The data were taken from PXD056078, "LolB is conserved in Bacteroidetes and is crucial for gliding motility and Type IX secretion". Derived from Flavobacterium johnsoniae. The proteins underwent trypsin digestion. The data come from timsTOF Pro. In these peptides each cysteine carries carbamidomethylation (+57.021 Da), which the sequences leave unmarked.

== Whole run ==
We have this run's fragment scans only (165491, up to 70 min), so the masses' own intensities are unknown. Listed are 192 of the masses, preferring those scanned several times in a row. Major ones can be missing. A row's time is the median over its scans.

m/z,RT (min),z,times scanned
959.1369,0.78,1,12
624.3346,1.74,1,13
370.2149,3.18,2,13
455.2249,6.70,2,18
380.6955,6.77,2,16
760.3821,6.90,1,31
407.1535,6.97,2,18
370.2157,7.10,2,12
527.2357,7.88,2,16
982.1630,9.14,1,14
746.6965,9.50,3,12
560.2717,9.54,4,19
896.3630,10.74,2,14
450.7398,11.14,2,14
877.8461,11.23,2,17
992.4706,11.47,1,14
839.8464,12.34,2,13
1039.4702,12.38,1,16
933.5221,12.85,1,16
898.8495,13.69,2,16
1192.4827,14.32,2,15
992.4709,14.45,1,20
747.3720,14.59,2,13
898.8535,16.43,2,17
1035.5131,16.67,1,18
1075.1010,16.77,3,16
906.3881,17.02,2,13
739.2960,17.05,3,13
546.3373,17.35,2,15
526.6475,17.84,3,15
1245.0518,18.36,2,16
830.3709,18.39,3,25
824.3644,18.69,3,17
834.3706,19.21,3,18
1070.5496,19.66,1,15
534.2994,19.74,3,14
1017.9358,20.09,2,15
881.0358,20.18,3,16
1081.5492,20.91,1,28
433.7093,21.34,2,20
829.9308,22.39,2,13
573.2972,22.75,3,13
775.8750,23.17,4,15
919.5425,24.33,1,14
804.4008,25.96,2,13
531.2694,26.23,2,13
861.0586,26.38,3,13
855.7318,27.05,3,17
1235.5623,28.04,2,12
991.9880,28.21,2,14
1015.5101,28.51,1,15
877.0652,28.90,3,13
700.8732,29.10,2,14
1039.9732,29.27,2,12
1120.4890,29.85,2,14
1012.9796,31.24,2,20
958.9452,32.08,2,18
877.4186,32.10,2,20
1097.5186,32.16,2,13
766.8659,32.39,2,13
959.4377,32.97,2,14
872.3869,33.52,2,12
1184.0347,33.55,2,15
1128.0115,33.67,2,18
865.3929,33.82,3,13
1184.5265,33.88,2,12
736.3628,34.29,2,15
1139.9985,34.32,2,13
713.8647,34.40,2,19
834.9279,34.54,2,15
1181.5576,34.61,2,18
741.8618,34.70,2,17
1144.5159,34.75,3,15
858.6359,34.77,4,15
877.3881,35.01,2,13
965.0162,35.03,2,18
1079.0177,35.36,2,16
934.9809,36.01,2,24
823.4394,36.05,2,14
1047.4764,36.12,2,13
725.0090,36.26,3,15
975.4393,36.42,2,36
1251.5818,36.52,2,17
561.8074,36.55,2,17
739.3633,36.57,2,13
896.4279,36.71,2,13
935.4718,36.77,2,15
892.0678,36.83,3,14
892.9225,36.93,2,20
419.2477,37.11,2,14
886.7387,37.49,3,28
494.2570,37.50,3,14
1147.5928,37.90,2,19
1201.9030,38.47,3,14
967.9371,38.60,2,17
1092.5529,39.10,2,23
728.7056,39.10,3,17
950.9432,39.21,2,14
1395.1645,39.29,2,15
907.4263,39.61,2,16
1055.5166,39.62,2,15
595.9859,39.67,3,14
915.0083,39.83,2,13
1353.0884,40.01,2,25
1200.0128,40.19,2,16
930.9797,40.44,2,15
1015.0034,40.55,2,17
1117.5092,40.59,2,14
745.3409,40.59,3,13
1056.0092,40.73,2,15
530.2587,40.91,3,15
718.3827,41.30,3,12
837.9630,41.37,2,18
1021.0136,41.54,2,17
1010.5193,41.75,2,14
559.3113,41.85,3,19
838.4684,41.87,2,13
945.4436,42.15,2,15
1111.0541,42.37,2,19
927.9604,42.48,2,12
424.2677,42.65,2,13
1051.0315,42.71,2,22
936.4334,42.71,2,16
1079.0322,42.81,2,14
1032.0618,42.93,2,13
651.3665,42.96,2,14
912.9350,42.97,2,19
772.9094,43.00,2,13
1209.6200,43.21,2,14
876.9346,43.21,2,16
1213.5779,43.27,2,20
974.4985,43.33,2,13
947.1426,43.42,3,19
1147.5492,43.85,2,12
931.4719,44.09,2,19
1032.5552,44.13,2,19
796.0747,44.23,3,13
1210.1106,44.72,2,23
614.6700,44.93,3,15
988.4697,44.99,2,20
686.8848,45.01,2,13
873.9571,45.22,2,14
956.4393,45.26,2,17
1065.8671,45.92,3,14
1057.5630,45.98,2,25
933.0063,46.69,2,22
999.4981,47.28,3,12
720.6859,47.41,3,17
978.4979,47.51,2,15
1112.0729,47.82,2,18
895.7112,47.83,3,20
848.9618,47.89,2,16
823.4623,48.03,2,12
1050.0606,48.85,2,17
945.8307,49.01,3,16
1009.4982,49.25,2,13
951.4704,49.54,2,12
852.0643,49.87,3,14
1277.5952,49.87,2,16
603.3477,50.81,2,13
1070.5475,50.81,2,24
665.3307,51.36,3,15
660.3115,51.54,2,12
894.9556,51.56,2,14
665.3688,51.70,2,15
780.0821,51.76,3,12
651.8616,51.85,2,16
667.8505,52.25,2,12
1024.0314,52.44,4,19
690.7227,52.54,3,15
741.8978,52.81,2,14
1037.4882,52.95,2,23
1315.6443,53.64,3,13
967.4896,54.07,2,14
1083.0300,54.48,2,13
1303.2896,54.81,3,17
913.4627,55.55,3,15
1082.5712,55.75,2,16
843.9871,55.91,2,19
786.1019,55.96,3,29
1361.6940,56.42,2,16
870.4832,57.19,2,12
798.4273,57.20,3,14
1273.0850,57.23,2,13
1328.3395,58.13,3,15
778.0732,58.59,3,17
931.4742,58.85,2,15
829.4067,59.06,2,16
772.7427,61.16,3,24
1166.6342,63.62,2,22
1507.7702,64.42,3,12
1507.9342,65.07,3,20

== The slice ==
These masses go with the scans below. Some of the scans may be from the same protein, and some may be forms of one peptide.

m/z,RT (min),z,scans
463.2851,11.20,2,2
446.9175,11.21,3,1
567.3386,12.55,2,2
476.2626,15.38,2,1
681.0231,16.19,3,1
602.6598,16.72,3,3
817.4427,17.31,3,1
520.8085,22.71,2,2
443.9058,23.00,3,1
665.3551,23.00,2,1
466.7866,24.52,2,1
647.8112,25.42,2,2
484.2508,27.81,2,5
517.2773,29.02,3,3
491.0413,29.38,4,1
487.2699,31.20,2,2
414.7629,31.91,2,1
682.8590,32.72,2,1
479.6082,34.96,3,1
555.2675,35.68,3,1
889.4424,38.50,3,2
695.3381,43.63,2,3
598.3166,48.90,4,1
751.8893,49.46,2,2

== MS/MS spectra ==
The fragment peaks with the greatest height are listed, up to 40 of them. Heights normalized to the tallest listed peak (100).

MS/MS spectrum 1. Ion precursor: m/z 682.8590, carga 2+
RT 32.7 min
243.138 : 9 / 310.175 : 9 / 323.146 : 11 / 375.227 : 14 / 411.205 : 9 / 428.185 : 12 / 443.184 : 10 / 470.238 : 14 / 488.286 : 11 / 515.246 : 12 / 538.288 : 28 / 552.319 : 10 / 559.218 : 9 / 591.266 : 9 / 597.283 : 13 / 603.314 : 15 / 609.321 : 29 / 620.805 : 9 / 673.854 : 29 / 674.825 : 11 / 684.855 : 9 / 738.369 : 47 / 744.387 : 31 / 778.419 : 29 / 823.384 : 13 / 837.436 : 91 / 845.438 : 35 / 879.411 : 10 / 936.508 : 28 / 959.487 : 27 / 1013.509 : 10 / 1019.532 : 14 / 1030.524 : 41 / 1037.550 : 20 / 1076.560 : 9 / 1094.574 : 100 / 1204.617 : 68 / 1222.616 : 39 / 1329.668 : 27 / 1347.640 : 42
Candidate peptides:
* AAQGTVVEAYLDK (confident, 99%)
Source protein: Translation initiation factor IF-2 (infB, A5FJF9)
Explained peaks:
| m/z | ion |
|---|---|
| 375.227 | y3 |
| 411.205 | b5-H2O |
| 538.288 | y4 |
| 603.314 | y11-NH3^2+ |
| 609.321 | y5 |
| 673.854 | precursor-H2O^2+ |
| 738.369 | y6 |
| 837.436 | y7 |
| 936.508 | y8 |
| 1019.532 | y9-H2O |
| 1037.550 | y9 |
| 1076.560 | y10-H2O |
| 1094.574 | y10 |
| 1204.617 | y11-H2O |
| 1222.616 | y11 |

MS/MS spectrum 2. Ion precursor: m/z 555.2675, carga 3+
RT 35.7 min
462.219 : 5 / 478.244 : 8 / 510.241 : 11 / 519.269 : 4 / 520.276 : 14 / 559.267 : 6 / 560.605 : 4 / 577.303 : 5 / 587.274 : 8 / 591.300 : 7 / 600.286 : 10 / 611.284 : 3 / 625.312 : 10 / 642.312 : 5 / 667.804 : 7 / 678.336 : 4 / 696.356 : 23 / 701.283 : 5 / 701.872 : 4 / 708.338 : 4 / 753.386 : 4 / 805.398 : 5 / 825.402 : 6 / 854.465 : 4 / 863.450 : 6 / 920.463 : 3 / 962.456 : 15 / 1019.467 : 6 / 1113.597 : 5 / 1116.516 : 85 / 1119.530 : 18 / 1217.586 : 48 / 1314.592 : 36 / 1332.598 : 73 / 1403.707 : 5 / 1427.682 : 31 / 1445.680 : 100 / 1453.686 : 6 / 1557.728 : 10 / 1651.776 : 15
Candidate peptides:
* AFLDTPGHEAFTAMR (confident, 99%)
Source protein: Translation initiation factor IF-2 (infB, A5FJF9)
Explained peaks:
| m/z | ion |
|---|---|
| 478.244 | y4 |
| 510.241 | y9^2+ |
| 600.286 | y11-H2O^2+ |
| 625.312 | y5 |
| 678.336 | y6-H2O |
| 696.356 | y6 |
| 825.402 | y7 |
| 962.456 | y8 |
| 1019.467 | y9 |
| 1116.516 | y10 |
| 1217.586 | y11 |
| 1314.592 | y12-H2O |
| 1332.598 | y12 |
| 1427.682 | y13-H2O |
| 1445.680 | y13 |

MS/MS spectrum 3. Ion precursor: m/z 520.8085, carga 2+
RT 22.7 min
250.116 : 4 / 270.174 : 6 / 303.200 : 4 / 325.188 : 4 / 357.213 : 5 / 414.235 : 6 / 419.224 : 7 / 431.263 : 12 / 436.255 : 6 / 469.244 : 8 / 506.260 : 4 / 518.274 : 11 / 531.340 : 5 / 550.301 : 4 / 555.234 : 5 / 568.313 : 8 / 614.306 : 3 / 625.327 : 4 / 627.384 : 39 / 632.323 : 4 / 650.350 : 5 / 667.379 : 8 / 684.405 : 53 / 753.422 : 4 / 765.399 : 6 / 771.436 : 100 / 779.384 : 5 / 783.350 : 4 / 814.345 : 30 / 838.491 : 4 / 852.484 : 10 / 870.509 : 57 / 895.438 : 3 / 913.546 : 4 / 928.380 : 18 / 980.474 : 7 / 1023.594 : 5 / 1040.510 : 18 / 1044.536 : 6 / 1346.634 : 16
Candidate peptides:
* AVVSGPVQVGK (confident, 99%)
Source protein: Translation initiation factor IF-2 (infB, A5FJF9)
Explained peaks:
| m/z | ion |
|---|---|
| 303.200 | y3 |
| 325.188 | internal PVQ |
| 357.213 | b4 |
| 414.235 | b5 |
| 431.263 | y4 |
| 627.384 | y6 |
| 667.379 | y7-NH3 |
| 684.405 | y7 |
| 753.422 | y8-H2O |
| 771.436 | y8 |
| 870.509 | y9 |

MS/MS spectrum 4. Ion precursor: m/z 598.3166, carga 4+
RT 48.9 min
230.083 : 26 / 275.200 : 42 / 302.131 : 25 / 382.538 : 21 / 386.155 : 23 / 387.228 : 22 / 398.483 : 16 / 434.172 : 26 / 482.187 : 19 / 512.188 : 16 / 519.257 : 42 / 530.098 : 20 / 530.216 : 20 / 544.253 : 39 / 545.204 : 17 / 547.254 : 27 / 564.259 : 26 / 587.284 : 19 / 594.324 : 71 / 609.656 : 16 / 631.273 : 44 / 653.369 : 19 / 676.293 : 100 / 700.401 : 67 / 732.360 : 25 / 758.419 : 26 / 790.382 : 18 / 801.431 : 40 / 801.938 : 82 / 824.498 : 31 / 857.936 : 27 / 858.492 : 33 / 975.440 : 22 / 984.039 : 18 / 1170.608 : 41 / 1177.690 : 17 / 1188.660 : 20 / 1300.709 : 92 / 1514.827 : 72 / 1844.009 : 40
Candidate peptides:
* GFNDIEISDVIEAYHEVAIKK (probable, 90%)
Source protein: Translation initiation factor IF-2 (infB, A5FJF9)
Explained peaks:
| m/z | ion |
|---|---|
| 434.172 | b4 |
| 519.257 | a5 |
| 530.216 | b5-NH3 |
| 547.254 | b5 |
| 594.324 | y10^2+ |
| 676.293 | b6 |
| 700.401 | y12^2+ |
| 801.431 | y14^2+ |
| 824.498 | y7 |
| 1170.608 | y10-NH3 |
| 1300.709 | y11 |
| 1514.827 | y13 |
| 1844.009 | y16 |

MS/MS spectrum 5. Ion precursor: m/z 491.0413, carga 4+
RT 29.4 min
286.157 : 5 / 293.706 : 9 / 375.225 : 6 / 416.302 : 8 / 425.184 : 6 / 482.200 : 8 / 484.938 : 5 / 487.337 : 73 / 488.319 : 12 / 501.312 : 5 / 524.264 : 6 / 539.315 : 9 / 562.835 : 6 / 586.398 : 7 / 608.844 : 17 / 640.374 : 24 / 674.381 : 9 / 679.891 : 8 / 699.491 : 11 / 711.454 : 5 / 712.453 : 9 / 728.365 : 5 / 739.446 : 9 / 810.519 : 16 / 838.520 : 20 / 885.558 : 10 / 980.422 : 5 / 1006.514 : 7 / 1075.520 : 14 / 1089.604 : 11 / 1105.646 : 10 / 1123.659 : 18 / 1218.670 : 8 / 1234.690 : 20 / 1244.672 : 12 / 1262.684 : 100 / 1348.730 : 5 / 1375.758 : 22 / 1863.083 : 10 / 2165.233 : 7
Candidate peptides:
* VIRDGVVVHTGELVALKR (probable, 90%)
Source protein: Translation initiation factor IF-2 (infB, A5FJF9)
Explained peaks:
| m/z | ion |
|---|---|
| 293.706 | y5^2+ |
| 375.225 | y10^3+ |
| 416.302 | y3 |
| 487.337 | y4 |
| 586.398 | y5 |
| 640.374 | b6 |
| 699.491 | y6 |
| 711.454 | a7 |
| 739.446 | b7 |
| 810.519 | y7-H2O |
| 838.520 | b8 |
| 885.558 | y8 |
| 1105.646 | y10-H2O |
| 1123.659 | y10 |
| 1234.690 | a12 |
| 1244.672 | b12-H2O |
| 1262.684 | b12 |
| 1375.758 | b13 |

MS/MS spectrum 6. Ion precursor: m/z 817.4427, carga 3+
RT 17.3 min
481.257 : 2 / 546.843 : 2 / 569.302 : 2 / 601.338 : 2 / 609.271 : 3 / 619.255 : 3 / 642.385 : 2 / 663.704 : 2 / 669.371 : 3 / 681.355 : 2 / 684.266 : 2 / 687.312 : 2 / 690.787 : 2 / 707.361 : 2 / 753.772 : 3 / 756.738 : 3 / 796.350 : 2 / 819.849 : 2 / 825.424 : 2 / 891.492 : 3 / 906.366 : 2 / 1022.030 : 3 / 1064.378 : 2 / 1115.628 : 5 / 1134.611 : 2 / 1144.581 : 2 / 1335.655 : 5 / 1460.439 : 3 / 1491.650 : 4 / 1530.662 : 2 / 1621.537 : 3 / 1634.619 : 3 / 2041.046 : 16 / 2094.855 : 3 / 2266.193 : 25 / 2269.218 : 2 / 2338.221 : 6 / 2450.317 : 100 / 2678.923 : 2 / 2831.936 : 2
Candidate peptides:
* IAPKPGTPGAPKPATGNAPGTPNPNK (possible, 60%)
* none of these (possible, 40%)
Source protein: Translation initiation factor IF-2 (infB, A5FJF9), if the peptide is right
Explained peaks:
| m/z | ion |
|---|---|
| 569.302 | y5 |
| 642.385 | b14^2+ |
| 1335.655 | y14 |
| 2041.046 | y22 |
| 2266.193 | y24 |
| 2450.317 | precursor |

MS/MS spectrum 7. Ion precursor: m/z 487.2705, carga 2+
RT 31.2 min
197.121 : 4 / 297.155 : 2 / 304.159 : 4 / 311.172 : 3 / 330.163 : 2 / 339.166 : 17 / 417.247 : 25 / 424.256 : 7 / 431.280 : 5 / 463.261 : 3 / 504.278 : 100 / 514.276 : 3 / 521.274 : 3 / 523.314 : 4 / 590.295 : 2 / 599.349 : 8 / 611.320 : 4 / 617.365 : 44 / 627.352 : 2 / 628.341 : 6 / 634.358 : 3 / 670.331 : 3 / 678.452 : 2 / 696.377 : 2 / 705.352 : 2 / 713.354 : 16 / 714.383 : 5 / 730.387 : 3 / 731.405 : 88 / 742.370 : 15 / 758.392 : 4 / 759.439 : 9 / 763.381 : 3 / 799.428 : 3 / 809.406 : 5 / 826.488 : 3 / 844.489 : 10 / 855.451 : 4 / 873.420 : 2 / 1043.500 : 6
Candidate peptides:
* ELNISLER (confident, 99%)
Source protein: Translation initiation factor IF-2 (infB, A5FJF9)
Explained peaks:
| m/z | ion |
|---|---|
| 304.159 | y2 |
| 339.166 | b3-H2O |
| 417.247 | y3 |
| 504.278 | y4 |
| 599.349 | y5-H2O |
| 617.365 | y5 |
| 714.383 | y6-NH3 |
| 731.405 | y6 |
| 799.428 | b7 |
| 826.488 | y7-H2O |
| 844.489 | y7 |

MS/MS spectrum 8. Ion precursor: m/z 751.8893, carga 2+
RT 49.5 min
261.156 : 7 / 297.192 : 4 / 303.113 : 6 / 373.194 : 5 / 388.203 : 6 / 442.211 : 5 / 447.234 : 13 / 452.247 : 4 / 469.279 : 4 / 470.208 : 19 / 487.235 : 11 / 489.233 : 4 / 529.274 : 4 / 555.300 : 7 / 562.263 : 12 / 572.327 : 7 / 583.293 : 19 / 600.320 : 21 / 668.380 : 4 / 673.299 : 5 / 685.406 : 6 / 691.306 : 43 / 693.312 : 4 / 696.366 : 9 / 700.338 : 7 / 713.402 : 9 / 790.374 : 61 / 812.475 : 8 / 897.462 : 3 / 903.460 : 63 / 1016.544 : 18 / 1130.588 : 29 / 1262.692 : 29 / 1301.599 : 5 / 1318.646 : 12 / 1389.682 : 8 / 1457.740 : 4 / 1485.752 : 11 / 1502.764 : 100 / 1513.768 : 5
Candidate peptides:
* LAGMNLLVEDWGGK (confident, 99%)
Source protein: Translation initiation factor IF-2 (infB, A5FJF9)
Explained peaks:
| m/z | ion |
|---|---|
| 261.156 | y3 |
| 303.113 | internal GMN |
| 373.194 | b4 |
| 447.234 | y4 |
| 470.208 | b5-NH3 |
| 487.235 | b5 |
| 562.263 | y5 |
| 572.327 | a6 |
| 583.293 | b6-NH3 |
| 600.320 | b6 |
| 673.299 | y6-H2O |
| 685.406 | a7 |
| 691.306 | y6 |
| 713.402 | b7 |
| 790.374 | y7 |
| 812.475 | b8 |
| 903.460 | y8 |
| 1016.544 | y9 |
| 1130.588 | y10 |
| 1318.646 | y12 |
| 1389.682 | y13 |
| 1502.764 | precursor |

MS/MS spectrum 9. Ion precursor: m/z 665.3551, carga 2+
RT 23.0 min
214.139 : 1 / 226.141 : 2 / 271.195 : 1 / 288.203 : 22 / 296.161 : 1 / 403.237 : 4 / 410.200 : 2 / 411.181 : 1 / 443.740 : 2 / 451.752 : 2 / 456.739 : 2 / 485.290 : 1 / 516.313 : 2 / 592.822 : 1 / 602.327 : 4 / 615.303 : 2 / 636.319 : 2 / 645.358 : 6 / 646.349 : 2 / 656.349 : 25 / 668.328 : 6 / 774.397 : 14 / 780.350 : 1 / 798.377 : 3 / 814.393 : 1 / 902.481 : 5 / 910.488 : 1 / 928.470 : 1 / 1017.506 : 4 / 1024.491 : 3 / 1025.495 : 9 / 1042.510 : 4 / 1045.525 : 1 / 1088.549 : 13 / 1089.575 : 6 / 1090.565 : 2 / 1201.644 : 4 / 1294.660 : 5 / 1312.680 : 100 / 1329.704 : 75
Candidate peptides:
* QLADKEEIDIR (confident, 99%)
Source protein: Translation initiation factor IF-2 (infB, A5FJF9)
Explained peaks:
| m/z | ion |
|---|---|
| 288.203 | y2 |
| 296.161 | b3-NH3 |
| 403.237 | y3 |
| 410.200 | b4-H2O |
| 411.181 | b4-NH3 |
| 451.752 | y7^2+ |
| 516.313 | y4 |
| 592.822 | y10-NH3^2+ |
| 645.358 | y5 |
| 656.349 | precursor-H2O^2+ |
| 668.328 | b6-NH3 |
| 774.397 | y6 |
| 814.393 | b7 |
| 902.481 | y7 |
| 1017.506 | y8 |
| 1024.491 | b9-H2O |
| 1025.495 | b9-NH3 |
| 1042.510 | b9 |
| 1088.549 | y9 |
| 1201.644 | y10 |
| 1329.704 | precursor |

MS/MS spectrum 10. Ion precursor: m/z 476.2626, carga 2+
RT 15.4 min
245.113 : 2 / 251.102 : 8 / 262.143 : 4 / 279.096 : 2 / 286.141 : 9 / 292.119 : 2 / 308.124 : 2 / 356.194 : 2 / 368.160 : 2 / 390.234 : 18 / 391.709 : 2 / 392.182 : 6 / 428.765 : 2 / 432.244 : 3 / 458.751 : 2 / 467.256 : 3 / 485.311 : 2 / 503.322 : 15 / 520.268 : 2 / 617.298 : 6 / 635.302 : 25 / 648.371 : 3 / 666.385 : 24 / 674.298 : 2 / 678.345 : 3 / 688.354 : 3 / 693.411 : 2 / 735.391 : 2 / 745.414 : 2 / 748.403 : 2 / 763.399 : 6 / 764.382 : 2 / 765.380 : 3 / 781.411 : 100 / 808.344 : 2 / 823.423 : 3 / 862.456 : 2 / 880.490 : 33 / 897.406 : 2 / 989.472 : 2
Candidate peptides:
* AVDYLKDK (confident, 99%)
Source protein: Translation initiation factor IF-2 (infB, A5FJF9)
Explained peaks:
| m/z | ion |
|---|---|
| 245.113 | y2-NH3 |
| 262.143 | y2 |
| 286.141 | b3 |
| 390.234 | y3 |
| 392.182 | internal DYL |
| 467.256 | precursor-H2O^2+ |
| 485.311 | y4-H2O |
| 503.322 | y4 |
| 648.371 | y5-H2O |
| 666.385 | y5 |
| 763.399 | y6-H2O |
| 764.382 | y6-NH3 |
| 781.411 | y6 |
| 880.490 | y7 |

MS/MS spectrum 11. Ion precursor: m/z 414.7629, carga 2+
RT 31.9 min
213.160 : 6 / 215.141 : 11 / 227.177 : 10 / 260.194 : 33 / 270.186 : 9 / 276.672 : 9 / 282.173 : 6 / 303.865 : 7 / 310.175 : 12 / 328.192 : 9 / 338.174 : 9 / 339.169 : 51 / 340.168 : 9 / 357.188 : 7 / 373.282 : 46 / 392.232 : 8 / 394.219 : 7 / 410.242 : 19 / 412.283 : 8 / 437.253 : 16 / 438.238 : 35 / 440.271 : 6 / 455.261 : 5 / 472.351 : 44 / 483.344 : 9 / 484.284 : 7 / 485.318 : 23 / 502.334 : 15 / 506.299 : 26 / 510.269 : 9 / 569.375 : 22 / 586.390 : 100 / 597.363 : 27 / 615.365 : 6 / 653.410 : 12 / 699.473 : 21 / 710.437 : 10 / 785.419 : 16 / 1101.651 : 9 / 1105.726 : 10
Candidate peptides:
* ELNVILK (probable, 95%)
Source protein: Translation initiation factor IF-2 (infB, A5FJF9)
Explained peaks:
| m/z | ion |
|---|---|
| 213.160 | internal VI |
| 215.141 | a2 |
| 260.194 | y2 |
| 339.169 | b3-H2O |
| 373.282 | y3 |
| 438.238 | b4-H2O |
| 472.351 | y4 |
| 569.375 | y5-NH3 |
| 586.390 | y5 |
| 699.473 | y6 |

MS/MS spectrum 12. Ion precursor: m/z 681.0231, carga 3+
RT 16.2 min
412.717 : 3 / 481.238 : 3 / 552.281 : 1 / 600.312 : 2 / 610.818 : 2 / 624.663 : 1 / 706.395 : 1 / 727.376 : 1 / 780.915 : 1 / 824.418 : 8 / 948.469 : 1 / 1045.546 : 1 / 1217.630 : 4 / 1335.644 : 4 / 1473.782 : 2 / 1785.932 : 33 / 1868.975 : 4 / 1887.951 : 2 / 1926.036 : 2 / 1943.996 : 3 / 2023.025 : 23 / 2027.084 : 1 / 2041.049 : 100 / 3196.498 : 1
Candidate peptides:
* PGTPGAPKPATGNAPGTPNPNK (probable, 90%)
Source protein: Translation initiation factor IF-2 (infB, A5FJF9)
Explained peaks:
| m/z | ion |
|---|---|
| 412.717 | y8^2+ |
| 481.238 | b6 |
| 552.281 | y5-NH3 |
| 600.312 | b14-H2O^2+ |
| 706.395 | b8 |
| 727.376 | y7 |
| 780.915 | y16^2+ |
| 824.418 | y8 |
| 1217.630 | b14 |
| 1335.644 | y14 |
| 1785.932 | y19 |
| 1868.975 | y20-H2O |
| 1943.996 | y21 |
| 2041.049 | precursor |

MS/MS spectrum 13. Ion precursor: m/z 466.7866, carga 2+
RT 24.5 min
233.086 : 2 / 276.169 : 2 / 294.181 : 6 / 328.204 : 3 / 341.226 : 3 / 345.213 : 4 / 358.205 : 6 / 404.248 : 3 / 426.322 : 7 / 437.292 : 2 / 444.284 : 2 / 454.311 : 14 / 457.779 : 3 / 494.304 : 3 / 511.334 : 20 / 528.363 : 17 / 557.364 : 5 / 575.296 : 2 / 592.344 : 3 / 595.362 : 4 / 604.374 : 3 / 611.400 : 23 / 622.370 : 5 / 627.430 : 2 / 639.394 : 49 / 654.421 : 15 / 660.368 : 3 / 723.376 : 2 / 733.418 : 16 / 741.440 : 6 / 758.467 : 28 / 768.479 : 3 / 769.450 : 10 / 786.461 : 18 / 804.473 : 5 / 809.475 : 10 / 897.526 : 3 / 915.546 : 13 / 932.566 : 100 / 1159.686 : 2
Candidate peptides:
* RIALGQFK (probable, 95%)
Source protein: Translation initiation factor IF-2 (infB, A5FJF9)
Explained peaks:
| m/z | ion |
|---|---|
| 276.169 | y2-H2O |
| 294.181 | y2 |
| 341.226 | b3 |
| 454.311 | b4 |
| 457.779 | precursor-H2O^2+ |
| 494.304 | b5-NH3 |
| 511.334 | b5 |
| 592.344 | y5 |
| 611.400 | a6 |
| 622.370 | b6-NH3 |
| 639.394 | b6 |
| 758.467 | a7 |
| 786.461 | b7 |
| 932.566 | precursor |

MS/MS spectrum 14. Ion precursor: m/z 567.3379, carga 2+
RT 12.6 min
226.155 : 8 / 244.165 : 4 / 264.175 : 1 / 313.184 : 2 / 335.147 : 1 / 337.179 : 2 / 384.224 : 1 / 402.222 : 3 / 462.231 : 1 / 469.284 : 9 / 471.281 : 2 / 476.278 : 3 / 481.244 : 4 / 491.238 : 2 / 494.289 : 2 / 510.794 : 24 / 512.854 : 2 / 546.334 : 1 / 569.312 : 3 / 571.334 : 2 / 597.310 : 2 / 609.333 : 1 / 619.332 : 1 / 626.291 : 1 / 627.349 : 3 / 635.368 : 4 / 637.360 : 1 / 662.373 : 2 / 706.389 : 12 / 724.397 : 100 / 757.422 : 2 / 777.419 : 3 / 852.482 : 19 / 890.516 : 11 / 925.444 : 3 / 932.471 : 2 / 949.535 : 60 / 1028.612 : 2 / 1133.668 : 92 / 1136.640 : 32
Candidate peptides:
* IAPKPGTPGAPK (confident, 99%)
Source protein: Translation initiation factor IF-2 (infB, A5FJF9)
Explained peaks:
| m/z | ion |
|---|---|
| 226.155 | y2-H2O |
| 244.165 | y2 |
| 264.175 | b3-H2O |
| 384.224 | internal KPGT |
| 469.284 | y5 |
| 494.289 | b11^2+ |
| 510.794 | y11^2+ |
| 546.334 | b6-H2O |
| 609.333 | y7-H2O |
| 627.349 | y7 |
| 706.389 | y8-H2O |
| 724.397 | y8 |
| 852.482 | y9 |
| 890.516 | b10 |
| 949.535 | y10 |
| 1133.668 | precursor |

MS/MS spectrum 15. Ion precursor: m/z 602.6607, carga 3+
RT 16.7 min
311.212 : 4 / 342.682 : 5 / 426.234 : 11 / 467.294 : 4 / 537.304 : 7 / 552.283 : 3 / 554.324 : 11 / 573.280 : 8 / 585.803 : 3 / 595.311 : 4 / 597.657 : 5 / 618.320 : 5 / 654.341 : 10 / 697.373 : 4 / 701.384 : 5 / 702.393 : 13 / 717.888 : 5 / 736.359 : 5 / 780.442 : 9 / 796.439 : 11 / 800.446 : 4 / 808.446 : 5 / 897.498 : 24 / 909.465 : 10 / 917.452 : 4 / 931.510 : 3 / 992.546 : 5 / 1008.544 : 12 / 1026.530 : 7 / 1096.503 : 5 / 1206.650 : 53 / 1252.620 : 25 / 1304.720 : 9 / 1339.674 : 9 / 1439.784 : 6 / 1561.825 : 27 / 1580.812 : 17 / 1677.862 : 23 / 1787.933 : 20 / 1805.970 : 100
Candidate peptides:
* KPAAVSPEEPVKAEEPK (confident, 99%)
Source protein: Translation initiation factor IF-2 (infB, A5FJF9)
Explained peaks:
| m/z | ion |
|---|---|
| 342.682 | y6-NH3^2+ |
| 426.234 | internal PAAVS |
| 467.294 | b5 |
| 537.304 | b6-NH3 |
| 554.324 | b6 |
| 573.280 | y5 |
| 618.320 | y11-NH3^2+ |
| 654.341 | internal PVKAEE |
| 701.384 | y6 |
| 800.446 | y7 |
| 897.498 | y8 |
| 909.465 | b9 |
| 1008.544 | y9-H2O |
| 1026.530 | y9 |
| 1252.620 | y11 |
| 1304.720 | b13 |
| 1339.674 | y12 |
| 1580.812 | y15 |
| 1677.862 | y16 |

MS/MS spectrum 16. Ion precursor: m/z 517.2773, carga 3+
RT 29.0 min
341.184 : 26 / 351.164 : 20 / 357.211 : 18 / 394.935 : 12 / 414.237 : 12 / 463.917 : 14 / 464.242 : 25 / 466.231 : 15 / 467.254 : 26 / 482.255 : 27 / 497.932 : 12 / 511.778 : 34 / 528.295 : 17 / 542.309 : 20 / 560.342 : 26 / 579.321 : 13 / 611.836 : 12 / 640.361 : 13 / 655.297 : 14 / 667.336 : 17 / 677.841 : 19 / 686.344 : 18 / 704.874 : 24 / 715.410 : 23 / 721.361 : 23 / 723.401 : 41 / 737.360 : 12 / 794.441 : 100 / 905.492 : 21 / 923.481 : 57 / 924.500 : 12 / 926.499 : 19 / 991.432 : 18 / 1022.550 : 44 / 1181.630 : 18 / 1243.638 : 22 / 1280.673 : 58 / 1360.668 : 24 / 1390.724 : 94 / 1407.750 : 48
Compared with scan 1, the neutral mass is about 185.11 Da heavier. Shifted by that mass: that scan's y3 to 560.342 (y5 here), y4 to 723.401 (y6 here), y5 to 794.441 (y7 here), y6 to 923.481 (y8 here), y7 to 1022.550 (y9 here).
Candidate peptides:
* AAQGTVVEAYLDKGK (confident, 99%)
Source protein: Translation initiation factor IF-2 (infB, A5FJF9)
Explained peaks:
| m/z | ion |
|---|---|
| 357.211 | internal LDK |
| 414.237 | internal LDKG |
| 511.778 | y9^2+ |
| 560.342 | y5 |
| 611.836 | y11^2+ |
| 723.401 | y6 |
| 794.441 | y7 |
| 923.481 | y8 |
| 1022.550 | y9 |
| 1390.724 | y13-NH3 |
| 1407.750 | y13 |

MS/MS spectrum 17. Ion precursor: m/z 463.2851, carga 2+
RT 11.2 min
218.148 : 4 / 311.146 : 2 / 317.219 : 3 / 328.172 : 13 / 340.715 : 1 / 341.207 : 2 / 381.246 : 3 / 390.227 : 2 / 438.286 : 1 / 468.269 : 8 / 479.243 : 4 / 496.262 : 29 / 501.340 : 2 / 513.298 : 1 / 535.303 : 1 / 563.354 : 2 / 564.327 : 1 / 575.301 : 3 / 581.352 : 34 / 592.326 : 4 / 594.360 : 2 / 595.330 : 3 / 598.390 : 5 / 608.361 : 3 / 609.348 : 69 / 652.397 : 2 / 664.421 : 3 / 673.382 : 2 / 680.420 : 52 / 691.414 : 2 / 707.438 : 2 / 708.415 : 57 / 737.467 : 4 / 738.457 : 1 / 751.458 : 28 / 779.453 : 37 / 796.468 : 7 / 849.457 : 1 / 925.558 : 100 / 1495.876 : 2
Candidate peptides:
* GNRPAIVAK (confident, 99%)
Source protein: Translation initiation factor IF-2 (infB, A5FJF9)
Explained peaks:
| m/z | ion |
|---|---|
| 218.148 | y2 |
| 311.146 | b3-NH3 |
| 317.219 | y3 |
| 328.172 | b3 |
| 390.227 | b8^2+ |
| 468.269 | a5 |
| 479.243 | b5-NH3 |
| 496.262 | b5 |
| 501.340 | y5 |
| 581.352 | a6 |
| 592.326 | b6-NH3 |
| 598.390 | y6 |
| 609.348 | b6 |
| 680.420 | a7 |
| 708.415 | b7 |
| 737.467 | y7-NH3 |
| 751.458 | a8 |
| 779.453 | b8 |
| 925.558 | precursor |

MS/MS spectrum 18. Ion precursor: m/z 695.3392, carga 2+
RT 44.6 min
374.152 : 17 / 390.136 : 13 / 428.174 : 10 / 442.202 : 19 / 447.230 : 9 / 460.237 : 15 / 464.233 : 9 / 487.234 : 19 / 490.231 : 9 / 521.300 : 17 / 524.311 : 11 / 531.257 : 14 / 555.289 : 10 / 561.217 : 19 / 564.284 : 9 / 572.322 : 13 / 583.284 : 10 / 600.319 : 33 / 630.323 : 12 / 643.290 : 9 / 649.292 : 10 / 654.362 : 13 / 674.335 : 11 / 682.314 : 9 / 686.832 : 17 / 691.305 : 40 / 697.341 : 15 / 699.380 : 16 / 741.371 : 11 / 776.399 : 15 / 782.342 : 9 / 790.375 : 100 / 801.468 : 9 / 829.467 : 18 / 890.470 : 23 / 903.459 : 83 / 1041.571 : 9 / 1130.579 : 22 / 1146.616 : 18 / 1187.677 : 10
Compared with scan 8, this peptide measures about 113.10 Da lighter. Shared peaks include scan 8's y6, y7, y8 and y10. Moved by the same mass: that scan's b8 to 699.380 (b7 here).
Candidate peptides:
* AGMNLLVEDWGGK (probable, 90%)
Source protein: Translation initiation factor IF-2 (infB, A5FJF9)
Explained peaks:
| m/z | ion |
|---|---|
| 374.152 | b4 |
| 487.234 | b5 |
| 572.322 | a6 |
| 600.319 | b6 |
| 686.832 | precursor-NH3^2+ |
| 691.305 | y6 |
| 699.380 | b7 |
| 790.375 | y7 |
| 903.459 | y8 |
| 1130.579 | y10 |

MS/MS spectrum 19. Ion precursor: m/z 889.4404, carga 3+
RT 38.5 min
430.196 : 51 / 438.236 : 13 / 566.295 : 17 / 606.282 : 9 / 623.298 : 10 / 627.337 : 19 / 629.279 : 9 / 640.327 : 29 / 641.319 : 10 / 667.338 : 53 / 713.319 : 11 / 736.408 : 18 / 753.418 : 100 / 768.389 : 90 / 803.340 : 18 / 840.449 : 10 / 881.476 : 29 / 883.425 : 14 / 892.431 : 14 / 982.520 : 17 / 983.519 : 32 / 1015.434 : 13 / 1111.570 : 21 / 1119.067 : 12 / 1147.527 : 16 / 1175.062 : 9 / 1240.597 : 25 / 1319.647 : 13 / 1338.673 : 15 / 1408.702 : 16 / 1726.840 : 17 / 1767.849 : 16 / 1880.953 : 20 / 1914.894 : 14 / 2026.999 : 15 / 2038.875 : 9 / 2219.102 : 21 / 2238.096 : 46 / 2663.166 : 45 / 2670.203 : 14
Candidate peptides:
* TAQEPIISTDPTTAEETITTQYQK (confident, 99%)
Source protein: Translation initiation factor IF-2 (infB, A5FJF9)
Explained peaks:
| m/z | ion |
|---|---|
| 430.196 | b4 |
| 438.236 | y3 |
| 566.295 | y4 |
| 623.298 | b6-NH3 |
| 627.337 | internal PIISTD |
| 629.279 | internal PTTAEE |
| 640.327 | b6 |
| 667.338 | y5 |
| 753.418 | b7 |
| 768.389 | y6 |
| 840.449 | b8 |
| 881.476 | y7 |
| 883.425 | precursor-H2O^3+ |
| 982.520 | y8 |
| 1111.570 | y9 |
| 1119.067 | y20^2+ |
| 1175.062 | y21-NH3^2+ |
| 1240.597 | y10 |
| 1408.702 | b14-H2O |
| 1767.849 | b17-H2O |
| 2026.999 | y18 |
| 2219.102 | y20-H2O |

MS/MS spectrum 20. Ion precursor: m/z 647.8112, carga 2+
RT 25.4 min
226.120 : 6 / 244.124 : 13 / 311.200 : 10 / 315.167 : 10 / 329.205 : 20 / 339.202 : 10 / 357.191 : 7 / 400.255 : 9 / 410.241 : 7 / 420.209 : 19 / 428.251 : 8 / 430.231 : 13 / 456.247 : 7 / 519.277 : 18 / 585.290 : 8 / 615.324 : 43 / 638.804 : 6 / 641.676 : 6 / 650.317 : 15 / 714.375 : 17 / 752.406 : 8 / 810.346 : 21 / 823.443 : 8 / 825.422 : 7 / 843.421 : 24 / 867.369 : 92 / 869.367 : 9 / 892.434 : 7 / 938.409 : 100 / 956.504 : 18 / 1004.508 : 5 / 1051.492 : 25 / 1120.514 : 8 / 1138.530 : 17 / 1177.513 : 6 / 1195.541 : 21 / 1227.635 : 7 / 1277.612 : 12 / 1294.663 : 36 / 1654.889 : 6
Candidate peptides:
* VGSIAGCMVTDGK (confident, 99%)
Source protein: Translation initiation factor IF-2 (infB, A5FJF9)
Explained peaks:
| m/z | ion |
|---|---|
| 226.120 | b3-H2O |
| 339.202 | b4-H2O |
| 400.255 | a5 |
| 410.241 | b5-H2O |
| 420.209 | y4 |
| 428.251 | b5 |
| 519.277 | y5 |
| 638.804 | precursor-H2O^2+ |
| 650.317 | y6 |
| 810.346 | y7 |
| 867.369 | y8 |
| 938.409 | y9 |
| 1051.492 | y10 |
| 1120.514 | y11-H2O |
| 1138.530 | y11 |
| 1195.541 | y12 |

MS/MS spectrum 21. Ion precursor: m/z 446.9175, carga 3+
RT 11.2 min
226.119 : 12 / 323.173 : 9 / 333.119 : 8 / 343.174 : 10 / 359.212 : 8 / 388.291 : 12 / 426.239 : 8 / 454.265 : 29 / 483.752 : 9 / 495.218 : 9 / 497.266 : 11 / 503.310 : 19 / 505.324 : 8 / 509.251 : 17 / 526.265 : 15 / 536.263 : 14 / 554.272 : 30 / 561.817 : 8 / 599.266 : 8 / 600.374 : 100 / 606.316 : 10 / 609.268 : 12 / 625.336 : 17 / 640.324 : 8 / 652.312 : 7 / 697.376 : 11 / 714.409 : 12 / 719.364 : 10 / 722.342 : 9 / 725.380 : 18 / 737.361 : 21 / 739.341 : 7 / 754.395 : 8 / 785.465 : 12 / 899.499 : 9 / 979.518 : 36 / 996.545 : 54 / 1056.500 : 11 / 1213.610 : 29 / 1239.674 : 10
Candidate peptides:
* VDKPNANPDKIK (confident, 99%)
Source protein: Translation initiation factor IF-2 (infB, A5FJF9)
Explained peaks:
| m/z | ion |
|---|---|
| 388.291 | y3 |
| 454.265 | internal PDKI |
| 503.310 | y4 |
| 600.374 | y5 |
| 609.268 | internal PNANPD |
| 625.336 | b6 |
| 697.376 | y6-NH3 |
| 714.409 | y6 |
| 722.342 | b7-NH3 |
| 785.465 | y7 |
| 899.499 | y8 |
| 979.518 | y9-NH3 |
| 996.545 | y9 |
| 1239.674 | y11 |

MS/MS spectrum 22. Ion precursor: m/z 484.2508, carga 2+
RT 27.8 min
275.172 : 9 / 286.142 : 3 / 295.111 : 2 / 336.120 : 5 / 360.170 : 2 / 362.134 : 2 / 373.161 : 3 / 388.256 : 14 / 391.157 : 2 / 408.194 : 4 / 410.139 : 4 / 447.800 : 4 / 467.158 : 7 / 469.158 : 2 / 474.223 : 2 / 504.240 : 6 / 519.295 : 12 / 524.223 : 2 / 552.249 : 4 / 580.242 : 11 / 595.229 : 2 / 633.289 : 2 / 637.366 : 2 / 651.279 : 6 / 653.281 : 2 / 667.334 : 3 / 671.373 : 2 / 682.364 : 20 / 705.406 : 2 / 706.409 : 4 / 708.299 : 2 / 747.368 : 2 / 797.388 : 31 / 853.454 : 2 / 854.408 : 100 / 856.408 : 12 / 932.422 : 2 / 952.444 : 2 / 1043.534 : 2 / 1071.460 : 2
Candidate peptides:
* IGDYMLAGK (confident, 99%)
Source protein: Translation initiation factor IF-2 (infB, A5FJF9)
Explained peaks:
| m/z | ion |
|---|---|
| 275.172 | y3 |
| 286.142 | b3 |
| 295.111 | internal YM |
| 336.120 | internal GDY |
| 388.256 | y4 |
| 408.194 | internal YML |
| 410.139 | internal DYM |
| 467.158 | internal GDYM |
| 519.295 | y5 |
| 552.249 | a5 |
| 580.242 | b5 |
| 682.364 | y6 |
| 797.388 | y7 |
| 854.408 | y8 |

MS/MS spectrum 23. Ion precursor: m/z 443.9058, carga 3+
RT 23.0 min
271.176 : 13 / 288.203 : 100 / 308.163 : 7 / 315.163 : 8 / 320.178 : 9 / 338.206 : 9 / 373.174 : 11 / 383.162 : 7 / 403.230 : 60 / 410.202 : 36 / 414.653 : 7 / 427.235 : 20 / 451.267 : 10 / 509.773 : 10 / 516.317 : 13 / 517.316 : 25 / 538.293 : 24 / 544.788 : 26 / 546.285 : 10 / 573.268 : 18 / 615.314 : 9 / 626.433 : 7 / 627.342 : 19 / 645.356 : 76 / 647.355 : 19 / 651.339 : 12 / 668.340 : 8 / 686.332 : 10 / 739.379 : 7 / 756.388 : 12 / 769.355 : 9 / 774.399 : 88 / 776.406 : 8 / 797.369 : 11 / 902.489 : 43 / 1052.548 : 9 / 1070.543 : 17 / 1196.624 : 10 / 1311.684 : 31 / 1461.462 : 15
The same neutral mass as scan 9, at another charge and at about the same time. Recurring here: scan 9's y2, y3, y4, y5, y6 and y7.
Candidate peptides:
* QLADKEEIDIR (confident, 99%)
Source protein: Translation initiation factor IF-2 (infB, A5FJF9)
Explained peaks:
| m/z | ion |
|---|---|
| 271.176 | y2-NH3 |
| 288.203 | y2 |
| 373.174 | internal DKE |
| 403.230 | y3 |
| 410.202 | b4-H2O |
| 516.317 | y4 |
| 538.293 | b5-H2O |
| 544.788 | y9^2+ |
| 627.342 | y5-H2O |
| 645.356 | y5 |
| 756.388 | y6-H2O |
| 774.399 | y6 |
| 797.369 | b7-NH3 |
| 902.489 | y7 |
| 1070.543 | y9-H2O |

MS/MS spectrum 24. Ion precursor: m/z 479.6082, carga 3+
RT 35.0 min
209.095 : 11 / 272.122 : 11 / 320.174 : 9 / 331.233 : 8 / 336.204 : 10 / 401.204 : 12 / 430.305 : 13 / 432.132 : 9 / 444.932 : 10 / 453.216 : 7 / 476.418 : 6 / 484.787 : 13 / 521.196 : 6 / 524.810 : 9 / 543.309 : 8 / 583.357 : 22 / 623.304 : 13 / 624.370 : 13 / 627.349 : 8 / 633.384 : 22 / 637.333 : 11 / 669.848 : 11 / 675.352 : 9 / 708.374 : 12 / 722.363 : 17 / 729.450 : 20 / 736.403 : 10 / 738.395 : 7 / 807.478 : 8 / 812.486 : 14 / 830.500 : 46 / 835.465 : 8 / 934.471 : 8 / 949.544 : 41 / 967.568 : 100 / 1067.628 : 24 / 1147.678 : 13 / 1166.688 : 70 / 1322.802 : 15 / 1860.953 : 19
Candidate peptides:
* DGVVVHTGELVALK (probable, 90%)
Source protein: Translation initiation factor IF-2 (infB, A5FJF9)
Explained peaks:
| m/z | ion |
|---|---|
| 272.122 | b3 |
| 331.233 | y3 |
| 336.204 | internal VVH |
| 401.204 | internal TGEL |
| 430.305 | y4 |
| 524.810 | y10-H2O^2+ |
| 583.357 | y11^2+ |
| 624.370 | y12-NH3^2+ |
| 708.374 | b7 |
| 729.450 | y7 |
| 812.486 | y8-H2O |
| 830.500 | y8 |
| 949.544 | y9-H2O |
| 967.568 | y9 |
| 1147.678 | y11-H2O |

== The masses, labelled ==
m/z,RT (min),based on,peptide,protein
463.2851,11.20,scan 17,GNRPAIVAK,infB
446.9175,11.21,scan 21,VDKPNANPDKIK,infB
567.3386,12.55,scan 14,IAPKPGTPGAPK,infB
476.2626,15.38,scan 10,AVDYLKDK,infB
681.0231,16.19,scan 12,PGTPGAPKPATGNAPGTPNPNK,infB
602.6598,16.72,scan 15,KPAAVSPEEPVKAEEPK,infB
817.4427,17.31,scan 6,IAPKPGTPGAPKPATGNAPGTPNPNK (uncertain),"infB, if the peptide is right"
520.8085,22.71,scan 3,AVVSGPVQVGK,infB
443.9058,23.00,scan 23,QLADKEEIDIR,infB
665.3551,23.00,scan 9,QLADKEEIDIR,infB
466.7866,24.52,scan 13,RIALGQFK,infB
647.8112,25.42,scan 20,VGSIAGCMVTDGK,infB
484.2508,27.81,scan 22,IGDYMLAGK,infB
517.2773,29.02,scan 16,AAQGTVVEAYLDKGK,infB
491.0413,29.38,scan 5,VIRDGVVVHTGELVALKR,infB
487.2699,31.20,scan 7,ELNISLER,infB
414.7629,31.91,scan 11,ELNVILK,infB
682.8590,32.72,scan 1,AAQGTVVEAYLDK,infB
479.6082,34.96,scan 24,DGVVVHTGELVALK,infB
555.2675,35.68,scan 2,AFLDTPGHEAFTAMR,infB
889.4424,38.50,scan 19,TAQEPIISTDPTTAEETITTQYQK,infB
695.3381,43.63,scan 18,AGMNLLVEDWGGK,infB
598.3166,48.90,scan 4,GFNDIEISDVIEAYHEVAIKK,infB
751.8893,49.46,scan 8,LAGMNLLVEDWGGK,infB

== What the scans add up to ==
- Scans 1, 2, 3, 4, 5, 7, 8, 9, 10, 11, 12, 13, 14, 15, 16, 17, 18, 19, 20, 21, 22, 23 and 24: 22 peptides of Translation initiation factor IF-2 (infB, A5FJF9). These scans cover residues 15-30, 107-117, 124-140, 189-212, 264-289, 311-319, 507-521, 566-577, 580-593, 630-644, 659-667, 746-760, 822-832, 875-887, 896-913 and 933-953 of its 956 residues. Scan 6 may belong here too.